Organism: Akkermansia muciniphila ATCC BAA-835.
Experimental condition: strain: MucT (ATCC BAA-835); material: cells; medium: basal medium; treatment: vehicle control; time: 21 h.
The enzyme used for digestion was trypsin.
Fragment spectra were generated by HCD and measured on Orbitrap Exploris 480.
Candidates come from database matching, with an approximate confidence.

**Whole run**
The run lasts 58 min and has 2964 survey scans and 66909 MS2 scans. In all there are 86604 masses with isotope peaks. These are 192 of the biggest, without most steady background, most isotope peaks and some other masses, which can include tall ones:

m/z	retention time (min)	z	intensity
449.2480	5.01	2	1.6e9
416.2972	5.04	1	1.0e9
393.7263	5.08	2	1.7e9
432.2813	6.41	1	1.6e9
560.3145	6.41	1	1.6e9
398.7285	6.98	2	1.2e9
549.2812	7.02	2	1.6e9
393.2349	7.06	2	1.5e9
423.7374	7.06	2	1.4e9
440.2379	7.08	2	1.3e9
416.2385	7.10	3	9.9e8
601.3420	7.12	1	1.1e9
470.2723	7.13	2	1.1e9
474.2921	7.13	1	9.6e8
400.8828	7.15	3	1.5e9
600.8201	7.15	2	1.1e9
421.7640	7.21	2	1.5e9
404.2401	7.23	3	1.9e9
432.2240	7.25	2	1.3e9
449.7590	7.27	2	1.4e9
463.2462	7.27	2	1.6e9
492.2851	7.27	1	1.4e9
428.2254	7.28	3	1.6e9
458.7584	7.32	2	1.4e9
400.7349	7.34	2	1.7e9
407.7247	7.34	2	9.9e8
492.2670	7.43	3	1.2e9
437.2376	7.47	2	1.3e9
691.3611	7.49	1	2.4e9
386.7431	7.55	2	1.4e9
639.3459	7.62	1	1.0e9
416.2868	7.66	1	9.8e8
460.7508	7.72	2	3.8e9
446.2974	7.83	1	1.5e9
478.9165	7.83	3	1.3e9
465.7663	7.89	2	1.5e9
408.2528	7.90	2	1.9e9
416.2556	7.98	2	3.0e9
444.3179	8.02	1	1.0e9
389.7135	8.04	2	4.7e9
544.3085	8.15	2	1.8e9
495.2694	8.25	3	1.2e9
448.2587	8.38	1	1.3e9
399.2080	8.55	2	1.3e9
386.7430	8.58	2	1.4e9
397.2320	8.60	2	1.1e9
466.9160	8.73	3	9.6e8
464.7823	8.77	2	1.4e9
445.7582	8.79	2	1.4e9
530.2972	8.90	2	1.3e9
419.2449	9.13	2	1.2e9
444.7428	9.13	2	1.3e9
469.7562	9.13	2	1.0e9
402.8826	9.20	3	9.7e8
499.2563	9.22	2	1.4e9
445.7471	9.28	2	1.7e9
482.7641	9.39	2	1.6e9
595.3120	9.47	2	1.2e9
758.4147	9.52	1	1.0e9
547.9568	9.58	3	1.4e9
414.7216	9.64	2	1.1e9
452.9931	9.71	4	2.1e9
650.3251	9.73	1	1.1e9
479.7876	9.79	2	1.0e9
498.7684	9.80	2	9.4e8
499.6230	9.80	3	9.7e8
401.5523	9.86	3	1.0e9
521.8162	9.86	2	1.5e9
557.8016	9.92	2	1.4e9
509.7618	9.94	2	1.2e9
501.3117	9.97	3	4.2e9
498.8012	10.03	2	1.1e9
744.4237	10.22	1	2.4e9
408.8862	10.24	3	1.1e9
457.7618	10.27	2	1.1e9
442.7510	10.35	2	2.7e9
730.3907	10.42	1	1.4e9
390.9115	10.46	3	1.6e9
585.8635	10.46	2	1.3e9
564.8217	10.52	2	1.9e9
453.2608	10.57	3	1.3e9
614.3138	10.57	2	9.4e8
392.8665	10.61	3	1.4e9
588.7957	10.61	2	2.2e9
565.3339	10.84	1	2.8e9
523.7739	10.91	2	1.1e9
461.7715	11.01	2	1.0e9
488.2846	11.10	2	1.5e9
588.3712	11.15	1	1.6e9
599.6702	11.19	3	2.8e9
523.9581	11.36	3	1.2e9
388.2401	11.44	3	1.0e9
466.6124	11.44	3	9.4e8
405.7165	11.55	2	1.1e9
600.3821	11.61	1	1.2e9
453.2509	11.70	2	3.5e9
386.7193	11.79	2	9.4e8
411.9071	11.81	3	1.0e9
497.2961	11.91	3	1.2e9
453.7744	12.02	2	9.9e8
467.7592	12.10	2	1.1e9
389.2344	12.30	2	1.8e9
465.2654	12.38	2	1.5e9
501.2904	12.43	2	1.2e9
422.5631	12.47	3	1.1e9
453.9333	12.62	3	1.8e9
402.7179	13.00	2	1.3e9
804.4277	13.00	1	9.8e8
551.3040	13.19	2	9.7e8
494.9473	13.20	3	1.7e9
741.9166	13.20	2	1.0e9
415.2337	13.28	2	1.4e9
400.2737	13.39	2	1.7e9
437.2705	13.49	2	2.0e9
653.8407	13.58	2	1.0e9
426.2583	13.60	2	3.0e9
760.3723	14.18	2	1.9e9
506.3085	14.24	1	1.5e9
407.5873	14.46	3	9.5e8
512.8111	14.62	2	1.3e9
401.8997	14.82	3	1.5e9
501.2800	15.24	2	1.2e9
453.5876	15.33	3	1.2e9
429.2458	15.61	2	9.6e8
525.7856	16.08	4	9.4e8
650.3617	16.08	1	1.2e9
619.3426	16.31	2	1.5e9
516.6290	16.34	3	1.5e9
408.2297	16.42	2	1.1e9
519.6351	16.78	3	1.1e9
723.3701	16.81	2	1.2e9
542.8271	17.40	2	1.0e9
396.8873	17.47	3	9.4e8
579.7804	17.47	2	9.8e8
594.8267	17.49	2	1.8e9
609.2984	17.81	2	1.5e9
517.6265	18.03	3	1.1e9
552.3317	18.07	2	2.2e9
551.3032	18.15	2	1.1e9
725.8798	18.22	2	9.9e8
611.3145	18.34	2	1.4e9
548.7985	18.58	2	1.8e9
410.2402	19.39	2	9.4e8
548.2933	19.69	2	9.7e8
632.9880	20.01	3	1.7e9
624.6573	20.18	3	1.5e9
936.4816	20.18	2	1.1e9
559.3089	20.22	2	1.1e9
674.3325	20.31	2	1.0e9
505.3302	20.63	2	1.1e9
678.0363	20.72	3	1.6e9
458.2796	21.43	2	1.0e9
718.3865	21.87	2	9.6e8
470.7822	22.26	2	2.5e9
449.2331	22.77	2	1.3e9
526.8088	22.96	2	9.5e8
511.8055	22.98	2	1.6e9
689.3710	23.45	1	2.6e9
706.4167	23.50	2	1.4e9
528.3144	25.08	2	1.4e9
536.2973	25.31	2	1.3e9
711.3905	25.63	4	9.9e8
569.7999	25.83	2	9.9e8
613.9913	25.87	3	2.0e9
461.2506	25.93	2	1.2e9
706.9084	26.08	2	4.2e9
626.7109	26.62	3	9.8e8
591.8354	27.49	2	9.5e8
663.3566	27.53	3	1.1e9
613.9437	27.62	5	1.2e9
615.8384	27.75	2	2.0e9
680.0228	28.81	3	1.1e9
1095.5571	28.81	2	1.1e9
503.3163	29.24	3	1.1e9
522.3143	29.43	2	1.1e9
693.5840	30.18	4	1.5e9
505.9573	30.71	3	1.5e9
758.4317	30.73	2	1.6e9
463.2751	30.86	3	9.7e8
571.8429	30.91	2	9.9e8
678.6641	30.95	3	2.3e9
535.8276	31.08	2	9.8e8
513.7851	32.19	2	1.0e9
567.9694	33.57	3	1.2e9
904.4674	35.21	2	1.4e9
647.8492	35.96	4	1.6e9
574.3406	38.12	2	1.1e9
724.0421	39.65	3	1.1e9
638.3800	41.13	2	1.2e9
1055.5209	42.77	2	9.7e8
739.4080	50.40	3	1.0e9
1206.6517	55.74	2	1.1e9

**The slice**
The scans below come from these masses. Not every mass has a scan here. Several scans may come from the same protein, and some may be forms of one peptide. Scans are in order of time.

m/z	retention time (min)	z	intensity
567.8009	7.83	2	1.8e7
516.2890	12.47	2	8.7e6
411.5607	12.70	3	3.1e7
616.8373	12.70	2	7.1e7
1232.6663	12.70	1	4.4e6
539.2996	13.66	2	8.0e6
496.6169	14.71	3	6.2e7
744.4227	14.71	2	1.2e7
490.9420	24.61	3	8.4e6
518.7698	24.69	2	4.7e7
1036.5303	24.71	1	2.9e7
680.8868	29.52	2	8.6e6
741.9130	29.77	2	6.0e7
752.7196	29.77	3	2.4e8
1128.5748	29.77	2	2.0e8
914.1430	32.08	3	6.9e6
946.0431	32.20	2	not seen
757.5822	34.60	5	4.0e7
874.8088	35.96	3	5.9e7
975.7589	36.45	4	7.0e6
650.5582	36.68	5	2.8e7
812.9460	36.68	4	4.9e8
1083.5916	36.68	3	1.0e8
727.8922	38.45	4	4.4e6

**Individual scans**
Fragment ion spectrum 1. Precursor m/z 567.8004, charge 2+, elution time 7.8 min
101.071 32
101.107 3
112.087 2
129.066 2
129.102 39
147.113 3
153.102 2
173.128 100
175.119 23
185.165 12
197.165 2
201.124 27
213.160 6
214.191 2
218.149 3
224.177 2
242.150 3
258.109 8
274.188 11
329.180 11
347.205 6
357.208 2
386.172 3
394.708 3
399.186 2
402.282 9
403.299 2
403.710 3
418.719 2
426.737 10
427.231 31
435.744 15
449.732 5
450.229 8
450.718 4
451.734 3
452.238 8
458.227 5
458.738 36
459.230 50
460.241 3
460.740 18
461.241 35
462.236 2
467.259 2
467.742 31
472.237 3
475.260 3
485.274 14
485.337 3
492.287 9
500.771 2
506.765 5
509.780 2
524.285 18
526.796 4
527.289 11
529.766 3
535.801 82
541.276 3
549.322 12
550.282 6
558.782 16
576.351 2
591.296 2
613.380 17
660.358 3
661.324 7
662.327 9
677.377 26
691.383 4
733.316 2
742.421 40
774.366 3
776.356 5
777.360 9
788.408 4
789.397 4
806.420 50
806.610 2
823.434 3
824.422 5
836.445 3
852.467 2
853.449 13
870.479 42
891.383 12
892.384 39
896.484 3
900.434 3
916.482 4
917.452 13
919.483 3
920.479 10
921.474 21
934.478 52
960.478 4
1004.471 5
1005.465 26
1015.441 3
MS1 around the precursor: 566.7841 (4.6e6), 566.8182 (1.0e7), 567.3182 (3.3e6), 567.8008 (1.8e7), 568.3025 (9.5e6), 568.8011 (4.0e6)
Top candidate: SLQEQM[+15.9949]KVR (secure)
Source protein: Outer membrane chaperone Skp (OmpH) (Amuc_0405, B2UND1)
Fragment annotation:
* 175.119 = y(1)
* 274.188 = y(2)
* 402.282 = y(3)
* 549.322 = y(4)
* 677.377 = y(5)
* 806.420 = y(6)
* 403.710 = y(6)(2+)
* 934.478 = y(7)
* 467.742 = y(7)(2+)
* 524.285 = y(8)(2+)
* 201.124 = b(2)
* 329.180 = b(3)
* 458.227 = b(4)
* 733.316 = b(6)
* 960.478 = b(8)
* 613.380 = y(5)-64
* 660.358 = y(5)-17
* 742.421 = y(6)-64
* 788.408 = y(6)-18
* 789.397 = y(6)-17
* 394.708 = y(6)-18(2+)
* 870.479 = y(7)-64
* 917.452 = y(7)-17
* 435.744 = y(7)-64(2+)
* 458.738 = y(7)-18(2+)
* 459.230 = y(7)-17(2+)
* 492.287 = y(8)-64(2+)
* 896.484 = b(8)-64
* 472.237 = b(8)-17(2+)
* 173.128 = a(2)
* 535.801 = parent-64(2+)
* 242.150 = int. LQ
* 258.109 = int. QE
* 101.071 = imm. Q
* 101.107 = imm. K
* 112.087 = imm. R-17
Another precursor seems to contribute: KLDDAQDATR/2 at m/z 566.78, with y(3) 347.205, y(6) 661.324, y(7) 776.356, y(8) 891.383, y(9) 1004.471

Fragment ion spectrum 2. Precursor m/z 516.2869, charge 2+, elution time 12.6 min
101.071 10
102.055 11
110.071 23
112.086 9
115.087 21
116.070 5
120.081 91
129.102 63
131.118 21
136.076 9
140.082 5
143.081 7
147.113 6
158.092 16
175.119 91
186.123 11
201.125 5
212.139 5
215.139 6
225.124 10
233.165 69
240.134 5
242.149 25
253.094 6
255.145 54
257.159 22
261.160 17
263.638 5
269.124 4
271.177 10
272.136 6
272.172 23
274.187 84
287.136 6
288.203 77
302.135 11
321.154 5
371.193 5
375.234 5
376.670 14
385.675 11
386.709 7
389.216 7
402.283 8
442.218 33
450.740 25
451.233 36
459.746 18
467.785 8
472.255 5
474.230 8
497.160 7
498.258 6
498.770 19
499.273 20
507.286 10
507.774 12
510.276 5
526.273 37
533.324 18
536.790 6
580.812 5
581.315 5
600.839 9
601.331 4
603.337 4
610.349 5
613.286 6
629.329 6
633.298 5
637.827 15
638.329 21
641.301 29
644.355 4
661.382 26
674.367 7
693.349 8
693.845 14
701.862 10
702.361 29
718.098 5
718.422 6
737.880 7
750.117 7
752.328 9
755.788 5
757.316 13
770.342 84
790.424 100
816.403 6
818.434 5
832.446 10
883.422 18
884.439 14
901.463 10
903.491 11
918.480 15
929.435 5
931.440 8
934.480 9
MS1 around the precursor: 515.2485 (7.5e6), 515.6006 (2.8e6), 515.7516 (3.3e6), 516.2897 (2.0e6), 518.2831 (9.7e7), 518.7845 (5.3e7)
Compared with scan 1, this peptide measures about 103.03 Da lighter. The peaks in common include scan 1's y(1), y(2) and y(3).
Top candidate: LQEQMKVR (secure)
Source protein: Outer membrane chaperone Skp (OmpH) (Amuc_0405, B2UND1)
Fragment annotation:
* 175.119 = y(1)
* 274.187 = y(2)
* 402.283 = y(3)
* 533.324 = y(4)
* 661.382 = y(5)
* 790.424 = y(6)
* 918.480 = y(7)
* 459.746 = y(7)(2+)
* 242.149 = b(2)
* 371.193 = b(3)
* 158.092 = y(1)-17
* 257.159 = y(2)-17
* 644.355 = y(5)-17
* 386.709 = y(6)-18(2+)
* 901.463 = y(7)-17
* 450.740 = y(7)-18(2+)
* 451.233 = y(7)-17(2+)
* 225.124 = b(2)-17
* 507.286 = parent-18(2+)
* 507.774 = parent-17(2+)
* 101.071 = imm. Q
* 102.055 = imm. E
* 112.086 = imm. R-17

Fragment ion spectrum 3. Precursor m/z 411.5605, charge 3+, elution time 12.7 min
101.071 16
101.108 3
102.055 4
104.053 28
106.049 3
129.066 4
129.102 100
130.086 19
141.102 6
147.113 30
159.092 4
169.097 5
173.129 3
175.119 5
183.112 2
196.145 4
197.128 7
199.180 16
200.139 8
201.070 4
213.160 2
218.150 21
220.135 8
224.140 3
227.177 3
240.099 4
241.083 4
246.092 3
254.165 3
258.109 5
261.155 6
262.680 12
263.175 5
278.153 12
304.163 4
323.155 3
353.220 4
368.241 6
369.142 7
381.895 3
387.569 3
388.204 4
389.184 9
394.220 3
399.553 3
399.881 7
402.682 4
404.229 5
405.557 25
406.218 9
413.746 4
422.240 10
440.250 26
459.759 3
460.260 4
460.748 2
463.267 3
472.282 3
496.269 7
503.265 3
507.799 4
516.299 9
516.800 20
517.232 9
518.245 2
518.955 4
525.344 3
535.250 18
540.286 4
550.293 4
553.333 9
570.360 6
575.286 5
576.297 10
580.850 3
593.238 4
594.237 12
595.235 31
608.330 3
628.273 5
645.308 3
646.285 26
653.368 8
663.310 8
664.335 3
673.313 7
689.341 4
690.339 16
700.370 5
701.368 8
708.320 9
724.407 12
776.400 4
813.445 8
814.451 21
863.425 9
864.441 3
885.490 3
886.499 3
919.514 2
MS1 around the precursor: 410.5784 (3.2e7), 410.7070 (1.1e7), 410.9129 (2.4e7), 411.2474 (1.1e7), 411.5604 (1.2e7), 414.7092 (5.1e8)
Top candidate: QLKSLQEQMK (secure)
Source protein: Outer membrane chaperone Skp (OmpH) (Amuc_0405, B2UND1)
Fragment annotation:
* 147.113 = y(1)
* 278.153 = y(2)
* 406.218 = y(3)
* 535.250 = y(4)
* 663.310 = y(5)
* 776.400 = y(6)
* 863.425 = y(7)
* 496.269 = y(8)(2+)
* 570.360 = b(5)
* 129.102 = y(1)-18
* 130.086 = y(1)-17
* 388.204 = y(3)-18
* 389.184 = y(3)-17
* 645.308 = y(5)-18
* 646.285 = y(5)-17
* 323.155 = y(5)-18(2+)
* 224.140 = b(2)-18
* 353.220 = b(3)-17
* 440.250 = b(4)-17
* 220.135 = b(4)-18(2+)
* 553.333 = b(5)-17
* 101.071 = a(1)
* 405.557 = parent-18(3+)
* 101.108 = imm. K
* 102.055 = imm. E
* 104.053 = imm. M

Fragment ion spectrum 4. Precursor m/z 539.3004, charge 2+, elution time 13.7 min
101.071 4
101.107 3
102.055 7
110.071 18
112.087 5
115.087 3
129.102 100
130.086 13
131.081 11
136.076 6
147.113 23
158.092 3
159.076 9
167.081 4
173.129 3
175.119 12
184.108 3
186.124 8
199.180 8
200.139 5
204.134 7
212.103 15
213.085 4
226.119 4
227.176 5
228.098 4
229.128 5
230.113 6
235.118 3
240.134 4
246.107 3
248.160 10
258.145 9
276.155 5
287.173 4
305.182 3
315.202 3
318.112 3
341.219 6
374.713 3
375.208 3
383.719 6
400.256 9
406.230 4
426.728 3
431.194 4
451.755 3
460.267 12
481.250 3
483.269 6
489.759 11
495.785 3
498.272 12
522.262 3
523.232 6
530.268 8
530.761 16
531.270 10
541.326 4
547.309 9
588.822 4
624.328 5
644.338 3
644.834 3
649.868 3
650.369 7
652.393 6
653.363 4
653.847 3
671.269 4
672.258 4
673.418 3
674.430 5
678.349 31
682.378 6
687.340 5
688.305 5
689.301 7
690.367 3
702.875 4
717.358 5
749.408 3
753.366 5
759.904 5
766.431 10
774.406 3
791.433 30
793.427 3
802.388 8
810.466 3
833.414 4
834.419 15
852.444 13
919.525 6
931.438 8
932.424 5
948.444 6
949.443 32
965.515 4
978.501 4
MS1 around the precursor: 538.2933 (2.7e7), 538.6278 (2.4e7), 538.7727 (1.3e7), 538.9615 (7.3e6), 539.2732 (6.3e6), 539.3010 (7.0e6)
Top candidate: SAKIMGEITK (secure)
Source protein: Outer membrane chaperone Skp (OmpH) (Amuc_0405, B2UND1)
Fragment annotation:
* 147.113 = y(1)
* 248.160 = y(2)
* 547.309 = y(5)
* 678.349 = y(6)
* 791.433 = y(7)
* 919.525 = y(8)
* 460.267 = y(8)(2+)
* 495.785 = y(9)(2+)
* 159.076 = b(2)
* 287.173 = b(3)
* 400.256 = b(4)
* 717.358 = b(7)
* 129.102 = y(1)-18
* 130.086 = y(1)-17
* 774.406 = y(7)-17
* 451.755 = y(8)-17(2+)
* 131.081 = a(2)
* 318.112 = int. MGE
* 431.194 = int. IMGE
* 101.107 = imm. K
* 102.055 = imm. E

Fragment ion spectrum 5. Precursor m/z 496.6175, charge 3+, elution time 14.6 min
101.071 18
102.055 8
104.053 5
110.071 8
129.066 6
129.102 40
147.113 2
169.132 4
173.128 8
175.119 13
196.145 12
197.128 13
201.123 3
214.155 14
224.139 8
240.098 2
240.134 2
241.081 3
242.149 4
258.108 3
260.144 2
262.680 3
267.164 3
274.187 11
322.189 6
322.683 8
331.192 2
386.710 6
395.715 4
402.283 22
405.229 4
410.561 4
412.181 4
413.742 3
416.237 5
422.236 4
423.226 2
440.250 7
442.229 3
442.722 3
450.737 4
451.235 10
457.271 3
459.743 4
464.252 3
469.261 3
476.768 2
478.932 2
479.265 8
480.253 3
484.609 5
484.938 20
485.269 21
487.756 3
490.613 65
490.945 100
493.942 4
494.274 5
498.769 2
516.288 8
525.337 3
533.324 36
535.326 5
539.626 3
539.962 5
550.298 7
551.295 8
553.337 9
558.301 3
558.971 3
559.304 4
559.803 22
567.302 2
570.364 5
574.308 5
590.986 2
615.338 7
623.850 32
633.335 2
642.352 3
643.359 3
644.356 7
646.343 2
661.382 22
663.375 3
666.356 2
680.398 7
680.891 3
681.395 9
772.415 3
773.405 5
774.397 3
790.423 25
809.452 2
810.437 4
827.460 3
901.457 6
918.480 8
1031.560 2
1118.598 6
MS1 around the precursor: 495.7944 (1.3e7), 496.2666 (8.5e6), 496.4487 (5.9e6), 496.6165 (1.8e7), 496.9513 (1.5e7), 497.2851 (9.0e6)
Relative to scan 3, the neutral mass is about 255.17 Da heavier. The peaks in common include scan 3's b(5). Shifted by that mass: that scan's y(1) to 402.283 (y(3) here), y(2) to 533.324 (y(4) here), y(3) to 661.382 (y(5) here), y(4) to 790.423 (y(6) here), y(5) to 918.480 (y(7) here).
Top candidate: QLKSLQEQMKVR (secure)
Source protein: Outer membrane chaperone Skp (OmpH) (Amuc_0405, B2UND1)
Fragment annotation:
* 175.119 = y(1)
* 274.187 = y(2)
* 402.283 = y(3)
* 533.324 = y(4)
* 267.164 = y(4)(2+)
* 661.382 = y(5)
* 331.192 = y(5)(2+)
* 790.423 = y(6)
* 395.715 = y(6)(2+)
* 918.480 = y(7)
* 459.743 = y(7)(2+)
* 1031.560 = y(8)
* 516.288 = y(8)(2+)
* 1118.598 = y(9)
* 559.803 = y(9)(2+)
* 623.850 = y(10)(2+)
* 416.237 = y(10)(3+)
* 680.398 = y(11)(2+)
* 242.149 = b(2)
* 457.271 = b(4)
* 570.364 = b(5)
* 827.460 = b(7)
* 644.356 = y(5)-17
* 322.683 = y(5)-17(2+)
* 772.415 = y(6)-18
* 773.405 = y(6)-17
* 386.710 = y(6)-18(2+)
* 901.457 = y(7)-17
* 450.737 = y(7)-18(2+)
* 451.235 = y(7)-17(2+)
* 551.295 = y(9)-17(2+)
* 615.338 = y(10)-17(2+)
* 224.139 = b(2)-18
* 440.250 = b(4)-17
* 553.337 = b(5)-17
* 681.395 = b(6)-17
* 809.452 = b(7)-18
* 810.437 = b(7)-17
* 405.229 = b(7)-18(2+)
* 469.261 = b(8)-18(2+)
* 101.071 = a(1)
* 214.155 = a(2)
* 490.613 = parent-18(3+)
* 490.945 = parent-17(3+)
* 173.128 = int. SL-28
* 201.123 = int. SL
* 240.098 = int. QE-18
* 258.108 = int. QE
* 260.144 = int. MK
* 102.055 = imm. E
* 104.053 = imm. M

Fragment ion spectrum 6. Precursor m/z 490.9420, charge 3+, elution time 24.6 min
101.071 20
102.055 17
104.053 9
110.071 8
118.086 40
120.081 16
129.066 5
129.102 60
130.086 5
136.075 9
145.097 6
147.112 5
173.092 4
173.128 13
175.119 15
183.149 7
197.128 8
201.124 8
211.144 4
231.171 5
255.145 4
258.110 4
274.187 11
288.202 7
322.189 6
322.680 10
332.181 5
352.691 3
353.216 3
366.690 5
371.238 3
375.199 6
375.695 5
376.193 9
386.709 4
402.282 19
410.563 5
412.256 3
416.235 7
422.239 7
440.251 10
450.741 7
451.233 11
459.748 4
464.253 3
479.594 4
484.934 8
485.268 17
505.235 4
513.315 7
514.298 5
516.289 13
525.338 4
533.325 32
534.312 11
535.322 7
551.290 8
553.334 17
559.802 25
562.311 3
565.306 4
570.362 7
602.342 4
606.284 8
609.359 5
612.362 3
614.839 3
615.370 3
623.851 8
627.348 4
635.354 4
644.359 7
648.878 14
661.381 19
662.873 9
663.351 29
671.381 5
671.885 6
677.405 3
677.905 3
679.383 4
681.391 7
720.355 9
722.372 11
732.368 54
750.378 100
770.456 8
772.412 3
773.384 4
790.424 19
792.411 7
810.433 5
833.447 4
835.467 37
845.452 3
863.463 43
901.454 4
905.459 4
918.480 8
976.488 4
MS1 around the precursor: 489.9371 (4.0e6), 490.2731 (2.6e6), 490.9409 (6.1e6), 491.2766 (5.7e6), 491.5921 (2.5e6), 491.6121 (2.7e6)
Compared with scan 5, the neutral mass is about 17.03 Da lighter. The peaks in common include that scan's y(5), y(6), y(7), y(7)(2+), y(8)(2+), y(9)(2+), y(10)(2+) and y(10)(3+). Moved by the same mass: that scan's b(4) to 440.251, b(5) to 553.334, b(7) to 810.433.
Top candidate: [-17.0265]-QLKSLQEQMKVR (secure)
Source protein: Outer membrane chaperone Skp (OmpH) (Amuc_0405, B2UND1)
Fragment annotation:
* 175.119 = y(1)
* 274.187 = y(2)
* 402.282 = y(3)
* 533.325 = y(4)
* 661.381 = y(5)
* 790.424 = y(6)
* 918.480 = y(7)
* 459.748 = y(7)(2+)
* 516.289 = y(8)(2+)
* 559.802 = y(9)(2+)
* 623.851 = y(10)(2+)
* 416.235 = y(10)(3+)
* 353.216 = b(3)
* 440.251 = b(4)
* 553.334 = b(5)
* 681.391 = b(6)
* 810.433 = b(7)
* 644.359 = y(5)-17
* 322.680 = y(5)-17(2+)
* 772.412 = y(6)-18
* 386.709 = y(6)-18(2+)
* 901.454 = y(7)-17
* 450.741 = y(7)-18(2+)
* 451.233 = y(7)-17(2+)
* 551.290 = y(9)-17(2+)
* 614.839 = y(10)-18(2+)
* 671.381 = y(11)-18(2+)
* 671.885 = y(11)-17(2+)
* 422.239 = b(4)-18
* 535.322 = b(5)-18
* 197.128 = a(2)
* 412.256 = a(4)
* 525.338 = a(5)
* 484.934 = parent-18(3+)
* 485.268 = parent-17(3+)
* 101.071 = imm. Q
* 102.055 = imm. E
* 104.053 = imm. M

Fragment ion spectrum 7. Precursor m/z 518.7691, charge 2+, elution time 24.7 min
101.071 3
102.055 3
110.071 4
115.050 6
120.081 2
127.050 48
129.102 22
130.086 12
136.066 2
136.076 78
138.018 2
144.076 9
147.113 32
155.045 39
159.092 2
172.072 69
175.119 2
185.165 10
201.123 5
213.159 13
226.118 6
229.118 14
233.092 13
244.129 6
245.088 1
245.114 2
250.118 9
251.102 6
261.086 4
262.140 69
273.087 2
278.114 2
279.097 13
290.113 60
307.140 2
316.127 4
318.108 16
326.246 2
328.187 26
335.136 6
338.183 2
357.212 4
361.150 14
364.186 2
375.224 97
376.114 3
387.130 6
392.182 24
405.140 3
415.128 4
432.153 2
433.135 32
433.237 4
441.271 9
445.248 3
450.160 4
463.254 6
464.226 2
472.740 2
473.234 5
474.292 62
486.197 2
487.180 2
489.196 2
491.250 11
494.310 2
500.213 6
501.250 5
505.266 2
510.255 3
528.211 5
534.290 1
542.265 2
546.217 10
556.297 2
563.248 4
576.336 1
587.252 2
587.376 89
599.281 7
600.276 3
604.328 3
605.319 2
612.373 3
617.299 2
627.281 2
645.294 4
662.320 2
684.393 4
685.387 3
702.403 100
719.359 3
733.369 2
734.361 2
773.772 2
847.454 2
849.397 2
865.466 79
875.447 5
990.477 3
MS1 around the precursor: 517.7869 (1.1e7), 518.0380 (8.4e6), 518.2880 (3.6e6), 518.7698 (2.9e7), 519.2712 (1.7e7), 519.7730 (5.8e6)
Top candidate: GNYDLVLDK (secure)
Source protein: Outer membrane chaperone Skp (OmpH) (Amuc_0405, B2UND1)
Fragment annotation:
* 147.113 = y(1)
* 262.140 = y(2)
* 375.224 = y(3)
* 474.292 = y(4)
* 587.376 = y(5)
* 702.403 = y(6)
* 865.466 = y(7)
* 433.237 = y(7)(2+)
* 172.072 = b(2)
* 335.136 = b(3)
* 450.160 = b(4)
* 563.248 = b(5)
* 662.320 = b(6)
* 129.102 = y(1)-18
* 130.086 = y(1)-17
* 244.129 = y(2)-18
* 245.114 = y(2)-17
* 357.212 = y(3)-18
* 684.393 = y(6)-18
* 847.454 = y(7)-18
* 155.045 = b(2)-17
* 318.108 = b(3)-17
* 432.153 = b(4)-18
* 433.135 = b(4)-17
* 546.217 = b(5)-17
* 144.076 = a(2)
* 307.140 = a(3)
* 510.255 = parent-17(2+)
* 185.165 = int. LV-28
* 201.123 = int. DL-28
* 213.159 = int. LV
* 229.118 = int. DL
* 250.118 = int. NY-28
* 251.102 = int. YD-28
* 278.114 = int. NY
* 279.097 = int. YD
* 326.246 = int. LVL
* 328.187 = int. DLV
* 392.182 = int. YDL
* 441.271 = int. DLVL
* 491.250 = int. YDLV
* 136.076 = imm. Y

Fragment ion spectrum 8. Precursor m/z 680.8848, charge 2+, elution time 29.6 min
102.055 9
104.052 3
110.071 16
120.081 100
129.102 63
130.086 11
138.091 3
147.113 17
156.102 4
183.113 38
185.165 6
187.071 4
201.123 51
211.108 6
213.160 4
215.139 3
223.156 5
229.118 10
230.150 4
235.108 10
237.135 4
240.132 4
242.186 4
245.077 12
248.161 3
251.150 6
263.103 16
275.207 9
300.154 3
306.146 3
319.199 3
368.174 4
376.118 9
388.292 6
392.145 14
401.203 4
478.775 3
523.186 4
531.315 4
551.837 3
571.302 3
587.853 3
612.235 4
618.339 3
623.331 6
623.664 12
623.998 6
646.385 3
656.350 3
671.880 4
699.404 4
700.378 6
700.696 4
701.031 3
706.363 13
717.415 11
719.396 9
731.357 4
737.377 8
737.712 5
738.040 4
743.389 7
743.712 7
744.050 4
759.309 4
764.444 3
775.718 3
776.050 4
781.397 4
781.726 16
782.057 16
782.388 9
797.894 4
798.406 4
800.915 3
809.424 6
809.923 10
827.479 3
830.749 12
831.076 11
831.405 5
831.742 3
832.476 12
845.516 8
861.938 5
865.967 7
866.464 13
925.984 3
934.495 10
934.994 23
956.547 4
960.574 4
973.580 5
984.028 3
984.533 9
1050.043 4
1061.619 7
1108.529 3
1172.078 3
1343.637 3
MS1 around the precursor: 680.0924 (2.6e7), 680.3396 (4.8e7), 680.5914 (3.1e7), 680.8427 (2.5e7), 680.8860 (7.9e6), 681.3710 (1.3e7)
Top candidate: GEITKITEGIATK (probable)
Source protein: Outer membrane chaperone Skp (OmpH) (Amuc_0405, B2UND1)
Fragment annotation:
* 147.113 = y(1)
* 248.161 = y(2)
* 319.199 = y(3)
* 618.339 = y(6)
* 719.396 = y(7)
* 832.476 = y(8)
* 960.574 = y(9)
* 1061.619 = y(10)
* 531.315 = y(10)(2+)
* 587.853 = y(11)(2+)
* 187.071 = b(2)
* 300.154 = b(3)
* 401.203 = b(4)
* 129.102 = y(1)-18
* 130.086 = y(1)-17
* 230.150 = y(2)-18
* 671.880 = parent-18(2+)
* 102.055 = imm. E

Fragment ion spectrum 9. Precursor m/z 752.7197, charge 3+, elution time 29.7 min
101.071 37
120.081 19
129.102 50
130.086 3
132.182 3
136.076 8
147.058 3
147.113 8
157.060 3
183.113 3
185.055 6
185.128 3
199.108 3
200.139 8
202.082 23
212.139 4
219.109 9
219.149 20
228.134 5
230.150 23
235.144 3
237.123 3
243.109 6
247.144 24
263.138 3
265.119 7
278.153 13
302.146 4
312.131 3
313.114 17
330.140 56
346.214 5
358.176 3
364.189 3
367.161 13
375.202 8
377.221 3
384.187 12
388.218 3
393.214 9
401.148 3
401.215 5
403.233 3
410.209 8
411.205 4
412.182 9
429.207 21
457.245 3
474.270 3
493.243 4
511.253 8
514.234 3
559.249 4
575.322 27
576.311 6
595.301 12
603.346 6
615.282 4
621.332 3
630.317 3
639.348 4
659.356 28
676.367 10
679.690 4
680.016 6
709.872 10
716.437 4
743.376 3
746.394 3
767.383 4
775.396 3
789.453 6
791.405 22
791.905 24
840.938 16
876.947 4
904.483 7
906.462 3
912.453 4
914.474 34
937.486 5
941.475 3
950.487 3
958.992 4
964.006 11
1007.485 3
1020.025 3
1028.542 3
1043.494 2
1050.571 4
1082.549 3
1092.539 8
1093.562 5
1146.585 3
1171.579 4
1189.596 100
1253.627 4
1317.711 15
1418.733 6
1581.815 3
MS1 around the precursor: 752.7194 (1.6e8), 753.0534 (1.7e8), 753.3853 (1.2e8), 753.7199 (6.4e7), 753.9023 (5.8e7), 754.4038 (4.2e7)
Top candidate: SNQVFVYTKPGMDITPTVMK (secure)
Source protein: Outer membrane chaperone Skp (OmpH) (Amuc_0405, B2UND1)
Fragment annotation:
* 147.113 = y(1)
* 278.153 = y(2)
* 377.221 = y(3)
* 575.322 = y(5)
* 676.367 = y(6)
* 789.453 = y(7)
* 904.483 = y(8)
* 1092.539 = y(10)
* 1189.596 = y(11)
* 595.301 = y(11)(2+)
* 659.356 = y(12)(2+)
* 1418.733 = y(13)
* 709.872 = y(13)(2+)
* 1581.815 = y(14)
* 791.405 = y(14)(2+)
* 840.938 = y(15)(2+)
* 914.474 = y(16)(2+)
* 964.006 = y(17)(2+)
* 202.082 = b(2)
* 330.140 = b(3)
* 429.207 = b(4)
* 129.102 = y(1)-18
* 130.086 = y(1)-17
* 1171.579 = y(11)-18
* 185.055 = b(2)-17
* 312.131 = b(3)-18
* 313.114 = b(3)-17
* 412.182 = b(4)-17
* 559.249 = b(5)-17
* 1146.585 = b(10)-18
* 302.146 = a(3)
* 401.215 = a(4)
* 199.108 = int. TP
* 200.139 = int. QV-28
* 212.139 = int. TK-18
* 219.149 = int. VF-28
* 228.134 = int. QV
* 230.150 = int. TK
* 235.144 = int. VY-28
* 237.123 = int. YT-28
* 243.109 = int. NQ
* 247.144 = int. VF
* 263.138 = int. VY
* 265.119 = int. YT
* 346.214 = int. VFV
* 364.189 = int. VYT
* 375.202 = int. QVF
* 393.214 = int. YTK
* 401.148 = int. PGMD
* 410.209 = int. FVY
* 474.270 = int. QVFV
* 511.253 = int. FVYT
* 514.234 = int. PGMDI
* 615.282 = int. PGMDIT
* 101.071 = imm. Q
* 120.081 = imm. F
* 136.076 = imm. Y
* 791.905 = y(14)(2+) isotope

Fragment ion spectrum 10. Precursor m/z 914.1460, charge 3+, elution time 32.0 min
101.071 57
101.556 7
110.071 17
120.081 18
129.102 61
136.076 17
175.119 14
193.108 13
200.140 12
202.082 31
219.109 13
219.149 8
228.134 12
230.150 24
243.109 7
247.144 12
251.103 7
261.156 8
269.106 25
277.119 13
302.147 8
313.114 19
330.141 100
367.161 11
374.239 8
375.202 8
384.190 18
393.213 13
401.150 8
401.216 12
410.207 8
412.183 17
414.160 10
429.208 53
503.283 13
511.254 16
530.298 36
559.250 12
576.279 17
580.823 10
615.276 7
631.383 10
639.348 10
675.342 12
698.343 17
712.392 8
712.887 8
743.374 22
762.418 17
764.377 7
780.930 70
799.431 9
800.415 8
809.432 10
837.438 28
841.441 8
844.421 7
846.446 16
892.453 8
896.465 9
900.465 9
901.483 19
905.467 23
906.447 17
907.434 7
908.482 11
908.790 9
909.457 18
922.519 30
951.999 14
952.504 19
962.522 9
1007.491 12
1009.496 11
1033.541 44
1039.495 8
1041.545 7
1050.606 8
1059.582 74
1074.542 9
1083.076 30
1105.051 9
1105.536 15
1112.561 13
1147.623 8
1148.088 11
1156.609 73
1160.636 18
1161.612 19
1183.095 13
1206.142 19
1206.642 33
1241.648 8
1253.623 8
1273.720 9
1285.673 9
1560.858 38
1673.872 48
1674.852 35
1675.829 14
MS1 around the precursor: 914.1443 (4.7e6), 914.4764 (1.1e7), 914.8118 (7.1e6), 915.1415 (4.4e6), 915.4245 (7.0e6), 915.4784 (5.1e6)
Against scan 9, this peptide measures about 484.28 Da heavier. Shared peaks include that scan's b(2), b(3) and b(4). Shifted by that mass: scan 9's y(1) to 631.383 (y(5) here), y(2) to 762.418 (y(6) here), y(5) to 1059.582 (y(9) here), y(6) to 1160.636 (y(10) here), y(7) to 1273.720 (y(11) here).
Top candidate: SNQVFVYTKPGMDITPTVMKELNK (probable)
Source protein: Outer membrane chaperone Skp (OmpH) (Amuc_0405, B2UND1)
Fragment annotation:
* 261.156 = y(2)
* 374.239 = y(3)
* 503.283 = y(4)
* 631.383 = y(5)
* 762.418 = y(6)
* 962.522 = y(8)
* 1059.582 = y(9)
* 530.298 = y(9)(2+)
* 1160.636 = y(10)
* 580.823 = y(10)(2+)
* 1273.720 = y(11)
* 1673.872 = y(15)
* 837.438 = y(15)(2+)
* 901.483 = y(16)(2+)
* 951.999 = y(17)(2+)
* 1033.541 = y(18)(2+)
* 1083.076 = y(19)(2+)
* 1156.609 = y(20)(2+)
* 1206.142 = y(21)(2+)
* 202.082 = b(2)
* 330.141 = b(3)
* 429.208 = b(4)
* 576.279 = b(5)
* 675.342 = b(6)
* 129.102 = y(1)-18
* 1148.088 = y(20)-17(2+)
* 313.114 = b(3)-17
* 412.183 = b(4)-17
* 559.250 = b(5)-17
* 302.147 = a(3)
* 401.216 = a(4)
* 200.140 = int. QV-28
* 219.149 = int. VF-28
* 228.134 = int. QV
* 230.150 = int. TK
* 243.109 = int. NQ
* 247.144 = int. VF
* 375.202 = int. QVF
* 393.213 = int. YTK
* 401.150 = int. PGMD
* 410.207 = int. FVY
* 511.254 = int. FVYT
* 101.071 = imm. Q
* 120.081 = imm. F
* 136.076 = imm. Y
* 952.504 = y(17)(2+) isotope
* 1206.642 = y(21)(2+) isotope

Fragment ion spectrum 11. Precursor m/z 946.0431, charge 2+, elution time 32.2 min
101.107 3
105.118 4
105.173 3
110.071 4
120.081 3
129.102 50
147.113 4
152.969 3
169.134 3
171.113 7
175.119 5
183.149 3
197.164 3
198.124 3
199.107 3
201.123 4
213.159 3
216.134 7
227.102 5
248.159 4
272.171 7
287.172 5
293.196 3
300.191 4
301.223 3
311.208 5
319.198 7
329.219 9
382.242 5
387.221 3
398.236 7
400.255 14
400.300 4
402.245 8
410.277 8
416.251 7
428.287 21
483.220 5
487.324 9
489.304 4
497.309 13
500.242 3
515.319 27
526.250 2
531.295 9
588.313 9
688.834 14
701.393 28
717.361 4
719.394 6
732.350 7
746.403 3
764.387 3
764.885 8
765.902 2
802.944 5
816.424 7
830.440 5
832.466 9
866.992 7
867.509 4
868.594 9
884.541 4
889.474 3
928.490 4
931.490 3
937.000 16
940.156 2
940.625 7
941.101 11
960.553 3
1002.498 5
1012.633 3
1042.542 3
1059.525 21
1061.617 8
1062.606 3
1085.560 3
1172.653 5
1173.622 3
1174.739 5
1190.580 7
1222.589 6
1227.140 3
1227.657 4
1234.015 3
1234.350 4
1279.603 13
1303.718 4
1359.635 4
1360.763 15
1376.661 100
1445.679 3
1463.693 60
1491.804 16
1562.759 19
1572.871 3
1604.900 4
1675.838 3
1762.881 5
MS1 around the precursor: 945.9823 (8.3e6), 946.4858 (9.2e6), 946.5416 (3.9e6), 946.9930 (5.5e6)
Against scan 8, this peptide measures about 530.32 Da heavier. Recurring here: that scan's y(1), y(2), y(3), y(7), y(8) and y(10).
Top candidate: SAKIMGEITKITEGIATK (probable)
Source protein: Outer membrane chaperone Skp (OmpH) (Amuc_0405, B2UND1)
Fragment annotation:
* 147.113 = y(1)
* 248.159 = y(2)
* 319.198 = y(3)
* 489.304 = y(5)
* 719.394 = y(7)
* 832.466 = y(8)
* 1061.617 = y(10)
* 1360.763 = y(13)
* 1491.804 = y(14)
* 746.403 = y(14)(2+)
* 1604.900 = y(15)
* 802.944 = y(15)(2+)
* 866.992 = y(16)(2+)
* 287.172 = b(3)
* 400.255 = b(4)
* 531.295 = b(5)
* 588.313 = b(6)
* 717.361 = b(7)
* 830.440 = b(8)
* 931.490 = b(9)
* 1172.653 = b(11)
* 1572.871 = b(15)
* 129.102 = y(1)-18
* 701.393 = y(7)-18
* 382.242 = b(4)-18
* 1042.542 = b(10)-17
* 101.107 = imm. K
Another precursor seems to contribute: KSIVSPGYGWDLGELNR/2 at m/z 945.98, with y(1) 175.119, b(2) 216.134, b(3) 329.219, y(3) 402.245, b(4) 428.287, b(5) 515.319, y(7) 816.424, b(9) 889.474, y(8) 1002.498, y(9) 1059.525, b(11) 1190.580, y(10) 1222.589, y(11) 1279.603, y(12) 1376.661, y(13) 1463.693, y(14) 1562.759, y(15) 1675.838, y(16) 1762.881

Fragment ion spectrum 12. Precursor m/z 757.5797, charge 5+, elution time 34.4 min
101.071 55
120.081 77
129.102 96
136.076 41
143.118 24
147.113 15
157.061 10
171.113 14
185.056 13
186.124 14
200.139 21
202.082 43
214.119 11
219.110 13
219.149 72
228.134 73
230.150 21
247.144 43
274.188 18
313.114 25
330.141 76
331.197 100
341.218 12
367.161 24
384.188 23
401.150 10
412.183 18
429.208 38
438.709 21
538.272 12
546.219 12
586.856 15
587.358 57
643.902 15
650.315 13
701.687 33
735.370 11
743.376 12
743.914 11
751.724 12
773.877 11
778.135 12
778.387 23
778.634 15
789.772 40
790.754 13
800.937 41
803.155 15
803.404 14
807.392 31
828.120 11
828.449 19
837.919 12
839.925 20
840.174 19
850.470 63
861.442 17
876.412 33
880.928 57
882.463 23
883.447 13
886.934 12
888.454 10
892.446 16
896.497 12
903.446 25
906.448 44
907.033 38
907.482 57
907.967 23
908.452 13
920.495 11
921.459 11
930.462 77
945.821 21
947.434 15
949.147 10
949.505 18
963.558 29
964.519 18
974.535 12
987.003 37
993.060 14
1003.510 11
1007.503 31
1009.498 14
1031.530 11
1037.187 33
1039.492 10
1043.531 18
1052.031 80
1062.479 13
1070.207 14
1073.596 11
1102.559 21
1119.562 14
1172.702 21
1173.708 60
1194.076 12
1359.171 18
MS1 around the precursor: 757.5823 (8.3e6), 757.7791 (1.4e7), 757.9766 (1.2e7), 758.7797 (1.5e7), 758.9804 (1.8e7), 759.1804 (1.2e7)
Relative to scan 10, this peptide measures about 1043.45 Da heavier. The peaks in common include scan 10's b(2), b(3) and b(4). Moved by the same mass, divided by the ion's charge: scan 10's y(9)(2+) to 1052.031 (y(19)(2+) here), y(10)(2+) to 1102.559 (y(20)(2+) here), y(15)(2+) to 1359.171 (y(25)(2+) here).
Top candidate: SNQVFVYTKPGMDITPTVMKELNKDAPEGFDPSK (secure)
Source protein: Outer membrane chaperone Skp (OmpH) (Amuc_0405, B2UND1)
Fragment annotation:
* 147.113 = y(1)
* 331.197 = y(3)
* 650.315 = y(6)
* 876.412 = y(8)
* 438.709 = y(8)(2+)
* 947.434 = y(9)
* 1062.479 = y(10)
* 773.877 = y(14)(2+)
* 837.919 = y(15)(2+)
* 903.446 = y(16)(2+)
* 1003.510 = y(18)(2+)
* 1052.031 = y(19)(2+)
* 701.687 = y(19)(3+)
* 1102.559 = y(20)(2+)
* 735.370 = y(20)(3+)
* 1359.171 = y(25)(2+)
* 906.448 = y(25)(3+)
* 949.147 = y(26)(3+)
* 1037.187 = y(28)(3+)
* 1070.207 = y(29)(3+)
* 202.082 = b(2)
* 330.141 = b(3)
* 429.208 = b(4)
* 1119.562 = b(20)(2+)
* 129.102 = y(1)-18
* 1043.531 = y(19)-17(2+)
* 185.056 = b(2)-17
* 313.114 = b(3)-17
* 412.183 = b(4)-17
* 921.459 = b(8)-18
* 880.928 = b(16)-18(2+)
* 401.150 = int. PGMD
* 546.219 = int. PEGFD
* 101.071 = imm. Q
* 120.081 = imm. F
* 136.076 = imm. Y

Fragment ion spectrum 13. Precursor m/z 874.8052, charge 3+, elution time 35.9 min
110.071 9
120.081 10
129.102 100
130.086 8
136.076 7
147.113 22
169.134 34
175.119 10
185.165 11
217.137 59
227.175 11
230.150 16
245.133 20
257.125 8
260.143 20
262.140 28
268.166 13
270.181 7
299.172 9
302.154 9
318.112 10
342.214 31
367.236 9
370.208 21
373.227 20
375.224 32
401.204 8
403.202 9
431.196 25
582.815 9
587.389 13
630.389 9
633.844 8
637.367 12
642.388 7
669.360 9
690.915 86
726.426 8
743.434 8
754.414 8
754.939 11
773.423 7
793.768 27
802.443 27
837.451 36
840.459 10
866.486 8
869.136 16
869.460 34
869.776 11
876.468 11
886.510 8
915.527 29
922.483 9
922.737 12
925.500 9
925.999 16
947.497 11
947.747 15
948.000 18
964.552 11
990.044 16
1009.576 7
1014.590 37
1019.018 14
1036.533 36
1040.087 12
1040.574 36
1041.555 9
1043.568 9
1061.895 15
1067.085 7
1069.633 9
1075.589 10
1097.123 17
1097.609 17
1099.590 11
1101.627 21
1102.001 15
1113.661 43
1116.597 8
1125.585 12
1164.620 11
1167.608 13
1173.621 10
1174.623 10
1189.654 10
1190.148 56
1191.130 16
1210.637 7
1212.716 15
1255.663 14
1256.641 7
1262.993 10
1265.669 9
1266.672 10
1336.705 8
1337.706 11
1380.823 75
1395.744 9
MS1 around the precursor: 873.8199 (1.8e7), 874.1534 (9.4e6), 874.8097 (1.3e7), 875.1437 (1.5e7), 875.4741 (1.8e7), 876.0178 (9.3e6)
Against scan 7, this peptide measures about 1585.87 Da heavier. The peaks in common include that scan's y(1), y(2) and y(3).
Top candidate: IMGEITKITEGIATKGNYDLVLDK (secure)
Source protein: Outer membrane chaperone Skp (OmpH) (Amuc_0405, B2UND1)
Fragment annotation:
* 147.113 = y(1)
* 262.140 = y(2)
* 375.224 = y(3)
* 1036.533 = y(9)
* 1164.620 = y(10)
* 582.815 = y(10)(2+)
* 1265.669 = y(11)
* 1336.705 = y(12)
* 925.500 = y(17)(2+)
* 1189.654 = y(22)(2+)
* 245.133 = b(2)
* 302.154 = b(3)
* 431.196 = b(4)
* 773.423 = b(7)
* 886.510 = b(8)
* 1116.597 = b(10)
* 1173.621 = b(11)
* 129.102 = y(1)-18
* 130.086 = y(1)-17
* 217.137 = a(2)
* 403.202 = a(4)
* 869.136 = parent-17(3+)
* 318.112 = int. MGE
* 401.204 = int. GEIT
* 136.076 = imm. Y
* 925.999 = y(17)(2+) isotope
* 1174.623 = b(11) isotope
* 1266.672 = y(11) isotope
* 1337.706 = y(12) isotope
Another precursor seems to contribute: AGLGAPAVVVIGDVVKER/2 at m/z 875.52, with y(1) 175.119, b(4) 299.172, b(5) 370.208, b(8) 637.367, y(7) 802.443, y(8) 915.527, y(9) 1014.590, y(10) 1113.661, y(13) 1380.823

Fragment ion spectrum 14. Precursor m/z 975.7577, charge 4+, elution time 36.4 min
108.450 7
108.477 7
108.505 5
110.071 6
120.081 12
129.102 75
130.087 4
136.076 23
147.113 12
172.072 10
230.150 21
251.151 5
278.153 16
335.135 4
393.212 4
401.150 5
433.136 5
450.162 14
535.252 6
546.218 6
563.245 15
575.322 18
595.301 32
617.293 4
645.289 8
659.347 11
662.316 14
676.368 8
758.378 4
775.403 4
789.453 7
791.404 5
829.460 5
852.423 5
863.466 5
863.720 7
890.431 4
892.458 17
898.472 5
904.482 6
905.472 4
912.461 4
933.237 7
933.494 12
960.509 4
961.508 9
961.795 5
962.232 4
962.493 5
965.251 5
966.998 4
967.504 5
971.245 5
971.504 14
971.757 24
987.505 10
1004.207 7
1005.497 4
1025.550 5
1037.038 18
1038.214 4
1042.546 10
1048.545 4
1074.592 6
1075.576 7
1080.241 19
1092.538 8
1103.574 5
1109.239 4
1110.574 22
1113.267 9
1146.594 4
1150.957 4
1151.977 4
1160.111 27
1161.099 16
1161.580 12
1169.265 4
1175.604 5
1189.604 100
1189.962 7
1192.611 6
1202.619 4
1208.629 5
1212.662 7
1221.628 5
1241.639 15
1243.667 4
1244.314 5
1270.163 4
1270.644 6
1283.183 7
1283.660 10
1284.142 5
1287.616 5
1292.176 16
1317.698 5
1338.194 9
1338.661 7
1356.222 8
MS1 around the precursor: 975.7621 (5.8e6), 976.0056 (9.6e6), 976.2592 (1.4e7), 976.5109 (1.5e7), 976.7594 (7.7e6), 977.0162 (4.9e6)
Against scan 9, the neutral mass is about 1643.86 Da heavier. The peaks in common include scan 9's y(6), y(7), y(8), y(10), y(11), y(11)(2+), y(12)(2+) and y(14)(2+).
Top candidate: GNYDLVLDKSAQALRSNQVFVYTKPGMDITPTVMK (secure)
Source protein: Outer membrane chaperone Skp (OmpH) (Amuc_0405, B2UND1)
Fragment annotation:
* 147.113 = y(1)
* 278.153 = y(2)
* 575.322 = y(5)
* 676.368 = y(6)
* 789.453 = y(7)
* 904.482 = y(8)
* 1092.538 = y(10)
* 1189.604 = y(11)
* 595.301 = y(11)(2+)
* 1317.698 = y(12)
* 659.347 = y(12)(2+)
* 791.404 = y(14)(2+)
* 961.508 = y(26)(3+)
* 1004.207 = y(27)(3+)
* 1042.546 = y(28)(3+)
* 1080.241 = y(29)(3+)
* 1113.267 = y(30)(3+)
* 1150.957 = y(31)(3+)
* 1243.667 = y(33)(3+)
* 172.072 = b(2)
* 335.135 = b(3)
* 450.162 = b(4)
* 563.245 = b(5)
* 662.316 = b(6)
* 775.403 = b(7)
* 890.431 = b(8)
* 987.505 = b(18)(2+)
* 1037.038 = b(19)(2+)
* 1110.574 = b(20)(2+)
* 1160.111 = b(21)(2+)
* 1241.639 = b(22)(2+)
* 1292.176 = b(23)(2+)
* 1356.222 = b(24)(2+)
* 1109.239 = b(30)(3+)
* 129.102 = y(1)-18
* 130.087 = y(1)-17
* 905.472 = y(16)-18(2+)
* 433.136 = b(4)-17
* 546.218 = b(5)-17
* 645.289 = b(6)-17
* 758.378 = b(7)-17
* 1287.616 = b(12)-17
* 1283.660 = b(23)-17(2+)
* 535.252 = a(5)
* 971.245 = parent-18(4+)
* 971.504 = parent-17(4+)
* 230.150 = int. TK
* 393.212 = int. YTK
* 401.150 = int. PGMD
* 120.081 = imm. F
* 136.076 = imm. Y
* 971.757 = parent-17(4+) isotope

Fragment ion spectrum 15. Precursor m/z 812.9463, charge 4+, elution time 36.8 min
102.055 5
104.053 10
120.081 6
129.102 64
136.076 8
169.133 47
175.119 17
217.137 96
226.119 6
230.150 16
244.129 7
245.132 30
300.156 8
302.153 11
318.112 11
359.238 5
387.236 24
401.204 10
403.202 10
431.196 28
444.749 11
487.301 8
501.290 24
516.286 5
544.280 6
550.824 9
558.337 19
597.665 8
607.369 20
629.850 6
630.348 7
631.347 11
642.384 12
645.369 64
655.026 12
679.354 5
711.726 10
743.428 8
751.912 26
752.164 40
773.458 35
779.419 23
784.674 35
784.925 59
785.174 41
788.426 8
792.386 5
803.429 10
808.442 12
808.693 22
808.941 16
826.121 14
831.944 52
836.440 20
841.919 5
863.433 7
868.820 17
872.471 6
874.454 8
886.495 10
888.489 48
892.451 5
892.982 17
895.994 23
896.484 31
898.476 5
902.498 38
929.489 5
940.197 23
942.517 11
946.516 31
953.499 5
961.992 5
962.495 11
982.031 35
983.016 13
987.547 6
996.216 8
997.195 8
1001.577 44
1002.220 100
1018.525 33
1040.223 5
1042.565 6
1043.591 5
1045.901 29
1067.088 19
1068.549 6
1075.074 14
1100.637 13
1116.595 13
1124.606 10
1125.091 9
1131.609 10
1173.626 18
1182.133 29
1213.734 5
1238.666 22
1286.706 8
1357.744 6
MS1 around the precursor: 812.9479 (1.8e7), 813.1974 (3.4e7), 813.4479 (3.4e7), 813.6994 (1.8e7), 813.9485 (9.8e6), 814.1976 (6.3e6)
Against scan 13, this peptide measures about 626.36 Da heavier. Shared peaks include that scan's b(2), b(3), b(4), b(10) and b(11). Shifted by that mass, divided by the ion's charge: that scan's y(1) to 773.458 (y(7) here), y(2) to 888.489 (y(8) here), y(3) to 1001.577 (y(9) here), y(10)(2+) to 895.994 (y(16)(2+) here).
Top candidate: IMGEITKITEGIATKGNYDLVLDKSAQALR (secure)
Source protein: Outer membrane chaperone Skp (OmpH) (Amuc_0405, B2UND1)
Fragment annotation:
* 175.119 = y(1)
* 359.238 = y(3)
* 487.301 = y(4)
* 558.337 = y(5)
* 645.369 = y(6)
* 773.458 = y(7)
* 387.236 = y(7)(2+)
* 888.489 = y(8)
* 444.749 = y(8)(2+)
* 1001.577 = y(9)
* 501.290 = y(9)(2+)
* 1100.637 = y(10)
* 550.824 = y(10)(2+)
* 1213.734 = y(11)
* 607.369 = y(11)(2+)
* 803.429 = y(14)(2+)
* 831.944 = y(15)(2+)
* 895.994 = y(16)(2+)
* 597.665 = y(16)(3+)
* 946.516 = y(17)(2+)
* 631.347 = y(17)(3+)
* 982.031 = y(18)(2+)
* 655.026 = y(18)(3+)
* 1067.088 = y(20)(2+)
* 711.726 = y(20)(3+)
* 1131.609 = y(21)(2+)
* 1182.133 = y(22)(2+)
* 788.426 = y(22)(3+)
* 902.498 = y(25)(3+)
* 940.197 = y(26)(3+)
* 1002.220 = y(28)(3+)
* 751.912 = y(28)(4+)
* 1045.901 = y(29)(3+)
* 784.674 = y(29)(4+)
* 245.132 = b(2)
* 302.153 = b(3)
* 431.196 = b(4)
* 544.280 = b(5)
* 987.547 = b(9)
* 1116.595 = b(10)
* 1173.626 = b(11)
* 1286.706 = b(12)
* 1357.744 = b(13)
* 1018.525 = b(19)(2+)
* 679.354 = b(19)(3+)
* 1075.074 = b(20)(2+)
* 1124.606 = b(21)(2+)
* 1238.666 = b(23)(2+)
* 217.137 = a(2)
* 403.202 = a(4)
* 516.286 = a(5)
* 808.442 = parent-18(4+)
* 808.693 = parent-17(4+)
* 230.150 = int. TK
* 244.129 = int. DK
* 300.156 = int. GEI
* 318.112 = int. MGE
* 401.204 = int. GEIT
* 102.055 = imm. E
* 104.053 = imm. M
* 136.076 = imm. Y
* 752.164 = y(28)(4+) isotope
* 784.925 = y(29)(4+) isotope
* 785.174 = y(29)(4+) 2nd isotope
* 808.941 = parent-17(4+) isotope

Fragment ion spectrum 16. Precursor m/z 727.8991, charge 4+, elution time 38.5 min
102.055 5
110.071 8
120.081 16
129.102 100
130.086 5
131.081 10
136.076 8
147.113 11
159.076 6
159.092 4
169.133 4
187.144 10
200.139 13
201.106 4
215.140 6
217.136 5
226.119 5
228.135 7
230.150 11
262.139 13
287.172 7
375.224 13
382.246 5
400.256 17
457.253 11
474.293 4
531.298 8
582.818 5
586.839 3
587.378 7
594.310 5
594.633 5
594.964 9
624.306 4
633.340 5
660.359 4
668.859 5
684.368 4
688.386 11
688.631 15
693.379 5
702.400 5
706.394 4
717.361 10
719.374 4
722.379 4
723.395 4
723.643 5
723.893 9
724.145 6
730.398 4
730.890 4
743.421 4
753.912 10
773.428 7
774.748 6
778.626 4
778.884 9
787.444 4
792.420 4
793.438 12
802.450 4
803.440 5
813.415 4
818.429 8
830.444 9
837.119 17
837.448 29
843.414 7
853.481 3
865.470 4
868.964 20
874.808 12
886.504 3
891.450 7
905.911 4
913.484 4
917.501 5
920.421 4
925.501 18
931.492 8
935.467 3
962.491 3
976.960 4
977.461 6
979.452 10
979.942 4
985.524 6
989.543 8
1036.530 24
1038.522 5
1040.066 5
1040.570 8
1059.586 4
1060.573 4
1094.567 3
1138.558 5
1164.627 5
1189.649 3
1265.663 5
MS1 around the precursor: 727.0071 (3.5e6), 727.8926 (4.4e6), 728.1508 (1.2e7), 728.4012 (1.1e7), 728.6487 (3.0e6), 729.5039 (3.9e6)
Compared with scan 13, the neutral mass is about 286.17 Da heavier. Shared peaks include that scan's y(2), y(3), y(9), y(10), y(10)(2+), y(11), y(17)(2+) and y(22)(2+). Shifted by that mass: scan 13's b(2) to 531.298 (b(5) here), b(4) to 717.361 (b(7) here), b(7) to 1059.586 (b(10) here).
Top candidate: SAKIMGEITKITEGIATKGNYDLVLDK (secure)
Source protein: Outer membrane chaperone Skp (OmpH) (Amuc_0405, B2UND1)
Fragment annotation:
* 147.113 = y(1)
* 262.139 = y(2)
* 375.224 = y(3)
* 474.293 = y(4)
* 587.378 = y(5)
* 702.400 = y(6)
* 865.470 = y(7)
* 1036.530 = y(9)
* 1164.627 = y(10)
* 582.818 = y(10)(2+)
* 1265.663 = y(11)
* 633.340 = y(11)(2+)
* 668.859 = y(12)(2+)
* 753.912 = y(14)(2+)
* 818.429 = y(15)(2+)
* 868.964 = y(16)(2+)
* 925.501 = y(17)(2+)
* 989.543 = y(18)(2+)
* 1040.066 = y(19)(2+)
* 1189.649 = y(22)(2+)
* 793.438 = y(22)(3+)
* 837.119 = y(23)(3+)
* 874.808 = y(24)(3+)
* 917.501 = y(25)(3+)
* 688.386 = y(25)(4+)
* 159.076 = b(2)
* 287.172 = b(3)
* 400.256 = b(4)
* 531.298 = b(5)
* 717.361 = b(7)
* 830.444 = b(8)
* 931.492 = b(9)
* 1059.586 = b(10)
* 586.839 = b(11)(2+)
* 730.398 = b(14)(2+)
* 774.748 = b(22)(3+)
* 129.102 = y(1)-18
* 130.086 = y(1)-17
* 962.491 = y(8)-17
* 382.246 = b(4)-18
* 813.415 = b(8)-17
* 913.484 = b(9)-18
* 131.081 = a(2)
* 802.450 = a(8)
* 723.395 = parent-18(4+)
* 723.643 = parent-17(4+)
* 187.144 = int. IT-28
* 200.139 = int. AK
* 215.140 = int. IT
* 230.150 = int. TK
* 102.055 = imm. E
* 136.076 = imm. Y
* 688.631 = y(25)(4+) isotope
* 723.893 = parent-17(4+) isotope
* 724.145 = parent-17(4+) 2nd isotope
* 837.448 = y(23)(3+) isotope
* 1040.570 = y(19)(2+) isotope

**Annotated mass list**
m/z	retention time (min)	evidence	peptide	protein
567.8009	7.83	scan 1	SLQEQM[+15.9949]KVR	Outer membrane chaperone Skp (OmpH) (B2UND1)
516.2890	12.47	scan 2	LQEQMKVR	Outer membrane chaperone Skp (OmpH) (B2UND1)
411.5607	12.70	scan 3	QLKSLQEQMK	Outer membrane chaperone Skp (OmpH) (B2UND1)
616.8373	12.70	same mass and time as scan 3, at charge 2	QLKSLQEQMK	Outer membrane chaperone Skp (OmpH) (B2UND1)
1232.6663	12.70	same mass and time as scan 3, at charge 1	QLKSLQEQMK	Outer membrane chaperone Skp (OmpH) (B2UND1)
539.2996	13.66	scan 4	SAKIMGEITK	Outer membrane chaperone Skp (OmpH) (B2UND1)
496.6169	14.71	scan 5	QLKSLQEQMKVR	Outer membrane chaperone Skp (OmpH) (B2UND1)
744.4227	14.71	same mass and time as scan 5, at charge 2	QLKSLQEQMKVR	Outer membrane chaperone Skp (OmpH) (B2UND1)
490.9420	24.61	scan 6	[-17.0265]-QLKSLQEQMKVR	Outer membrane chaperone Skp (OmpH) (B2UND1)
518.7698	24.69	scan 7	GNYDLVLDK	Outer membrane chaperone Skp (OmpH) (B2UND1)
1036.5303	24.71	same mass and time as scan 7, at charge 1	GNYDLVLDK	Outer membrane chaperone Skp (OmpH) (B2UND1)
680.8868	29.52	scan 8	GEITKITEGIATK	Outer membrane chaperone Skp (OmpH) (B2UND1)
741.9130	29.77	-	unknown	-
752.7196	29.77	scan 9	SNQVFVYTKPGMDITPTVMK	Outer membrane chaperone Skp (OmpH) (B2UND1)
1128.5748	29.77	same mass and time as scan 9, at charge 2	SNQVFVYTKPGMDITPTVMK	Outer membrane chaperone Skp (OmpH) (B2UND1)
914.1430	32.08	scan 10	SNQVFVYTKPGMDITPTVMKELNK	Outer membrane chaperone Skp (OmpH) (B2UND1)
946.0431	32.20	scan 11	SAKIMGEITKITEGIATK	Outer membrane chaperone Skp (OmpH) (B2UND1)
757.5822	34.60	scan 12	SNQVFVYTKPGMDITPTVMKELNKDAPEGFDPSK	Outer membrane chaperone Skp (OmpH) (B2UND1)
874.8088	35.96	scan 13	IMGEITKITEGIATKGNYDLVLDK	Outer membrane chaperone Skp (OmpH) (B2UND1)
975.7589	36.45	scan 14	GNYDLVLDKSAQALRSNQVFVYTKPGMDITPTVMK	Outer membrane chaperone Skp (OmpH) (B2UND1)
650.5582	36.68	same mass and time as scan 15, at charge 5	IMGEITKITEGIATKGNYDLVLDKSAQALR	Outer membrane chaperone Skp (OmpH) (B2UND1)
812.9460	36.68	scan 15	IMGEITKITEGIATKGNYDLVLDKSAQALR	Outer membrane chaperone Skp (OmpH) (B2UND1)
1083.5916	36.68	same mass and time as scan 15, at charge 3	IMGEITKITEGIATKGNYDLVLDKSAQALR	Outer membrane chaperone Skp (OmpH) (B2UND1)
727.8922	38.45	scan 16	SAKIMGEITKITEGIATKGNYDLVLDK	Outer membrane chaperone Skp (OmpH) (B2UND1)

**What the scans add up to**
- Scans 1, 2, 3, 4, 5, 6, 7, 8, 9, 10, 11, 12, 13, 14, 15 and 16: 15 peptides of Outer membrane chaperone Skp (OmpH) (Amuc_0405, B2UND1). These scans cover residues 118-196 of its 211 residues.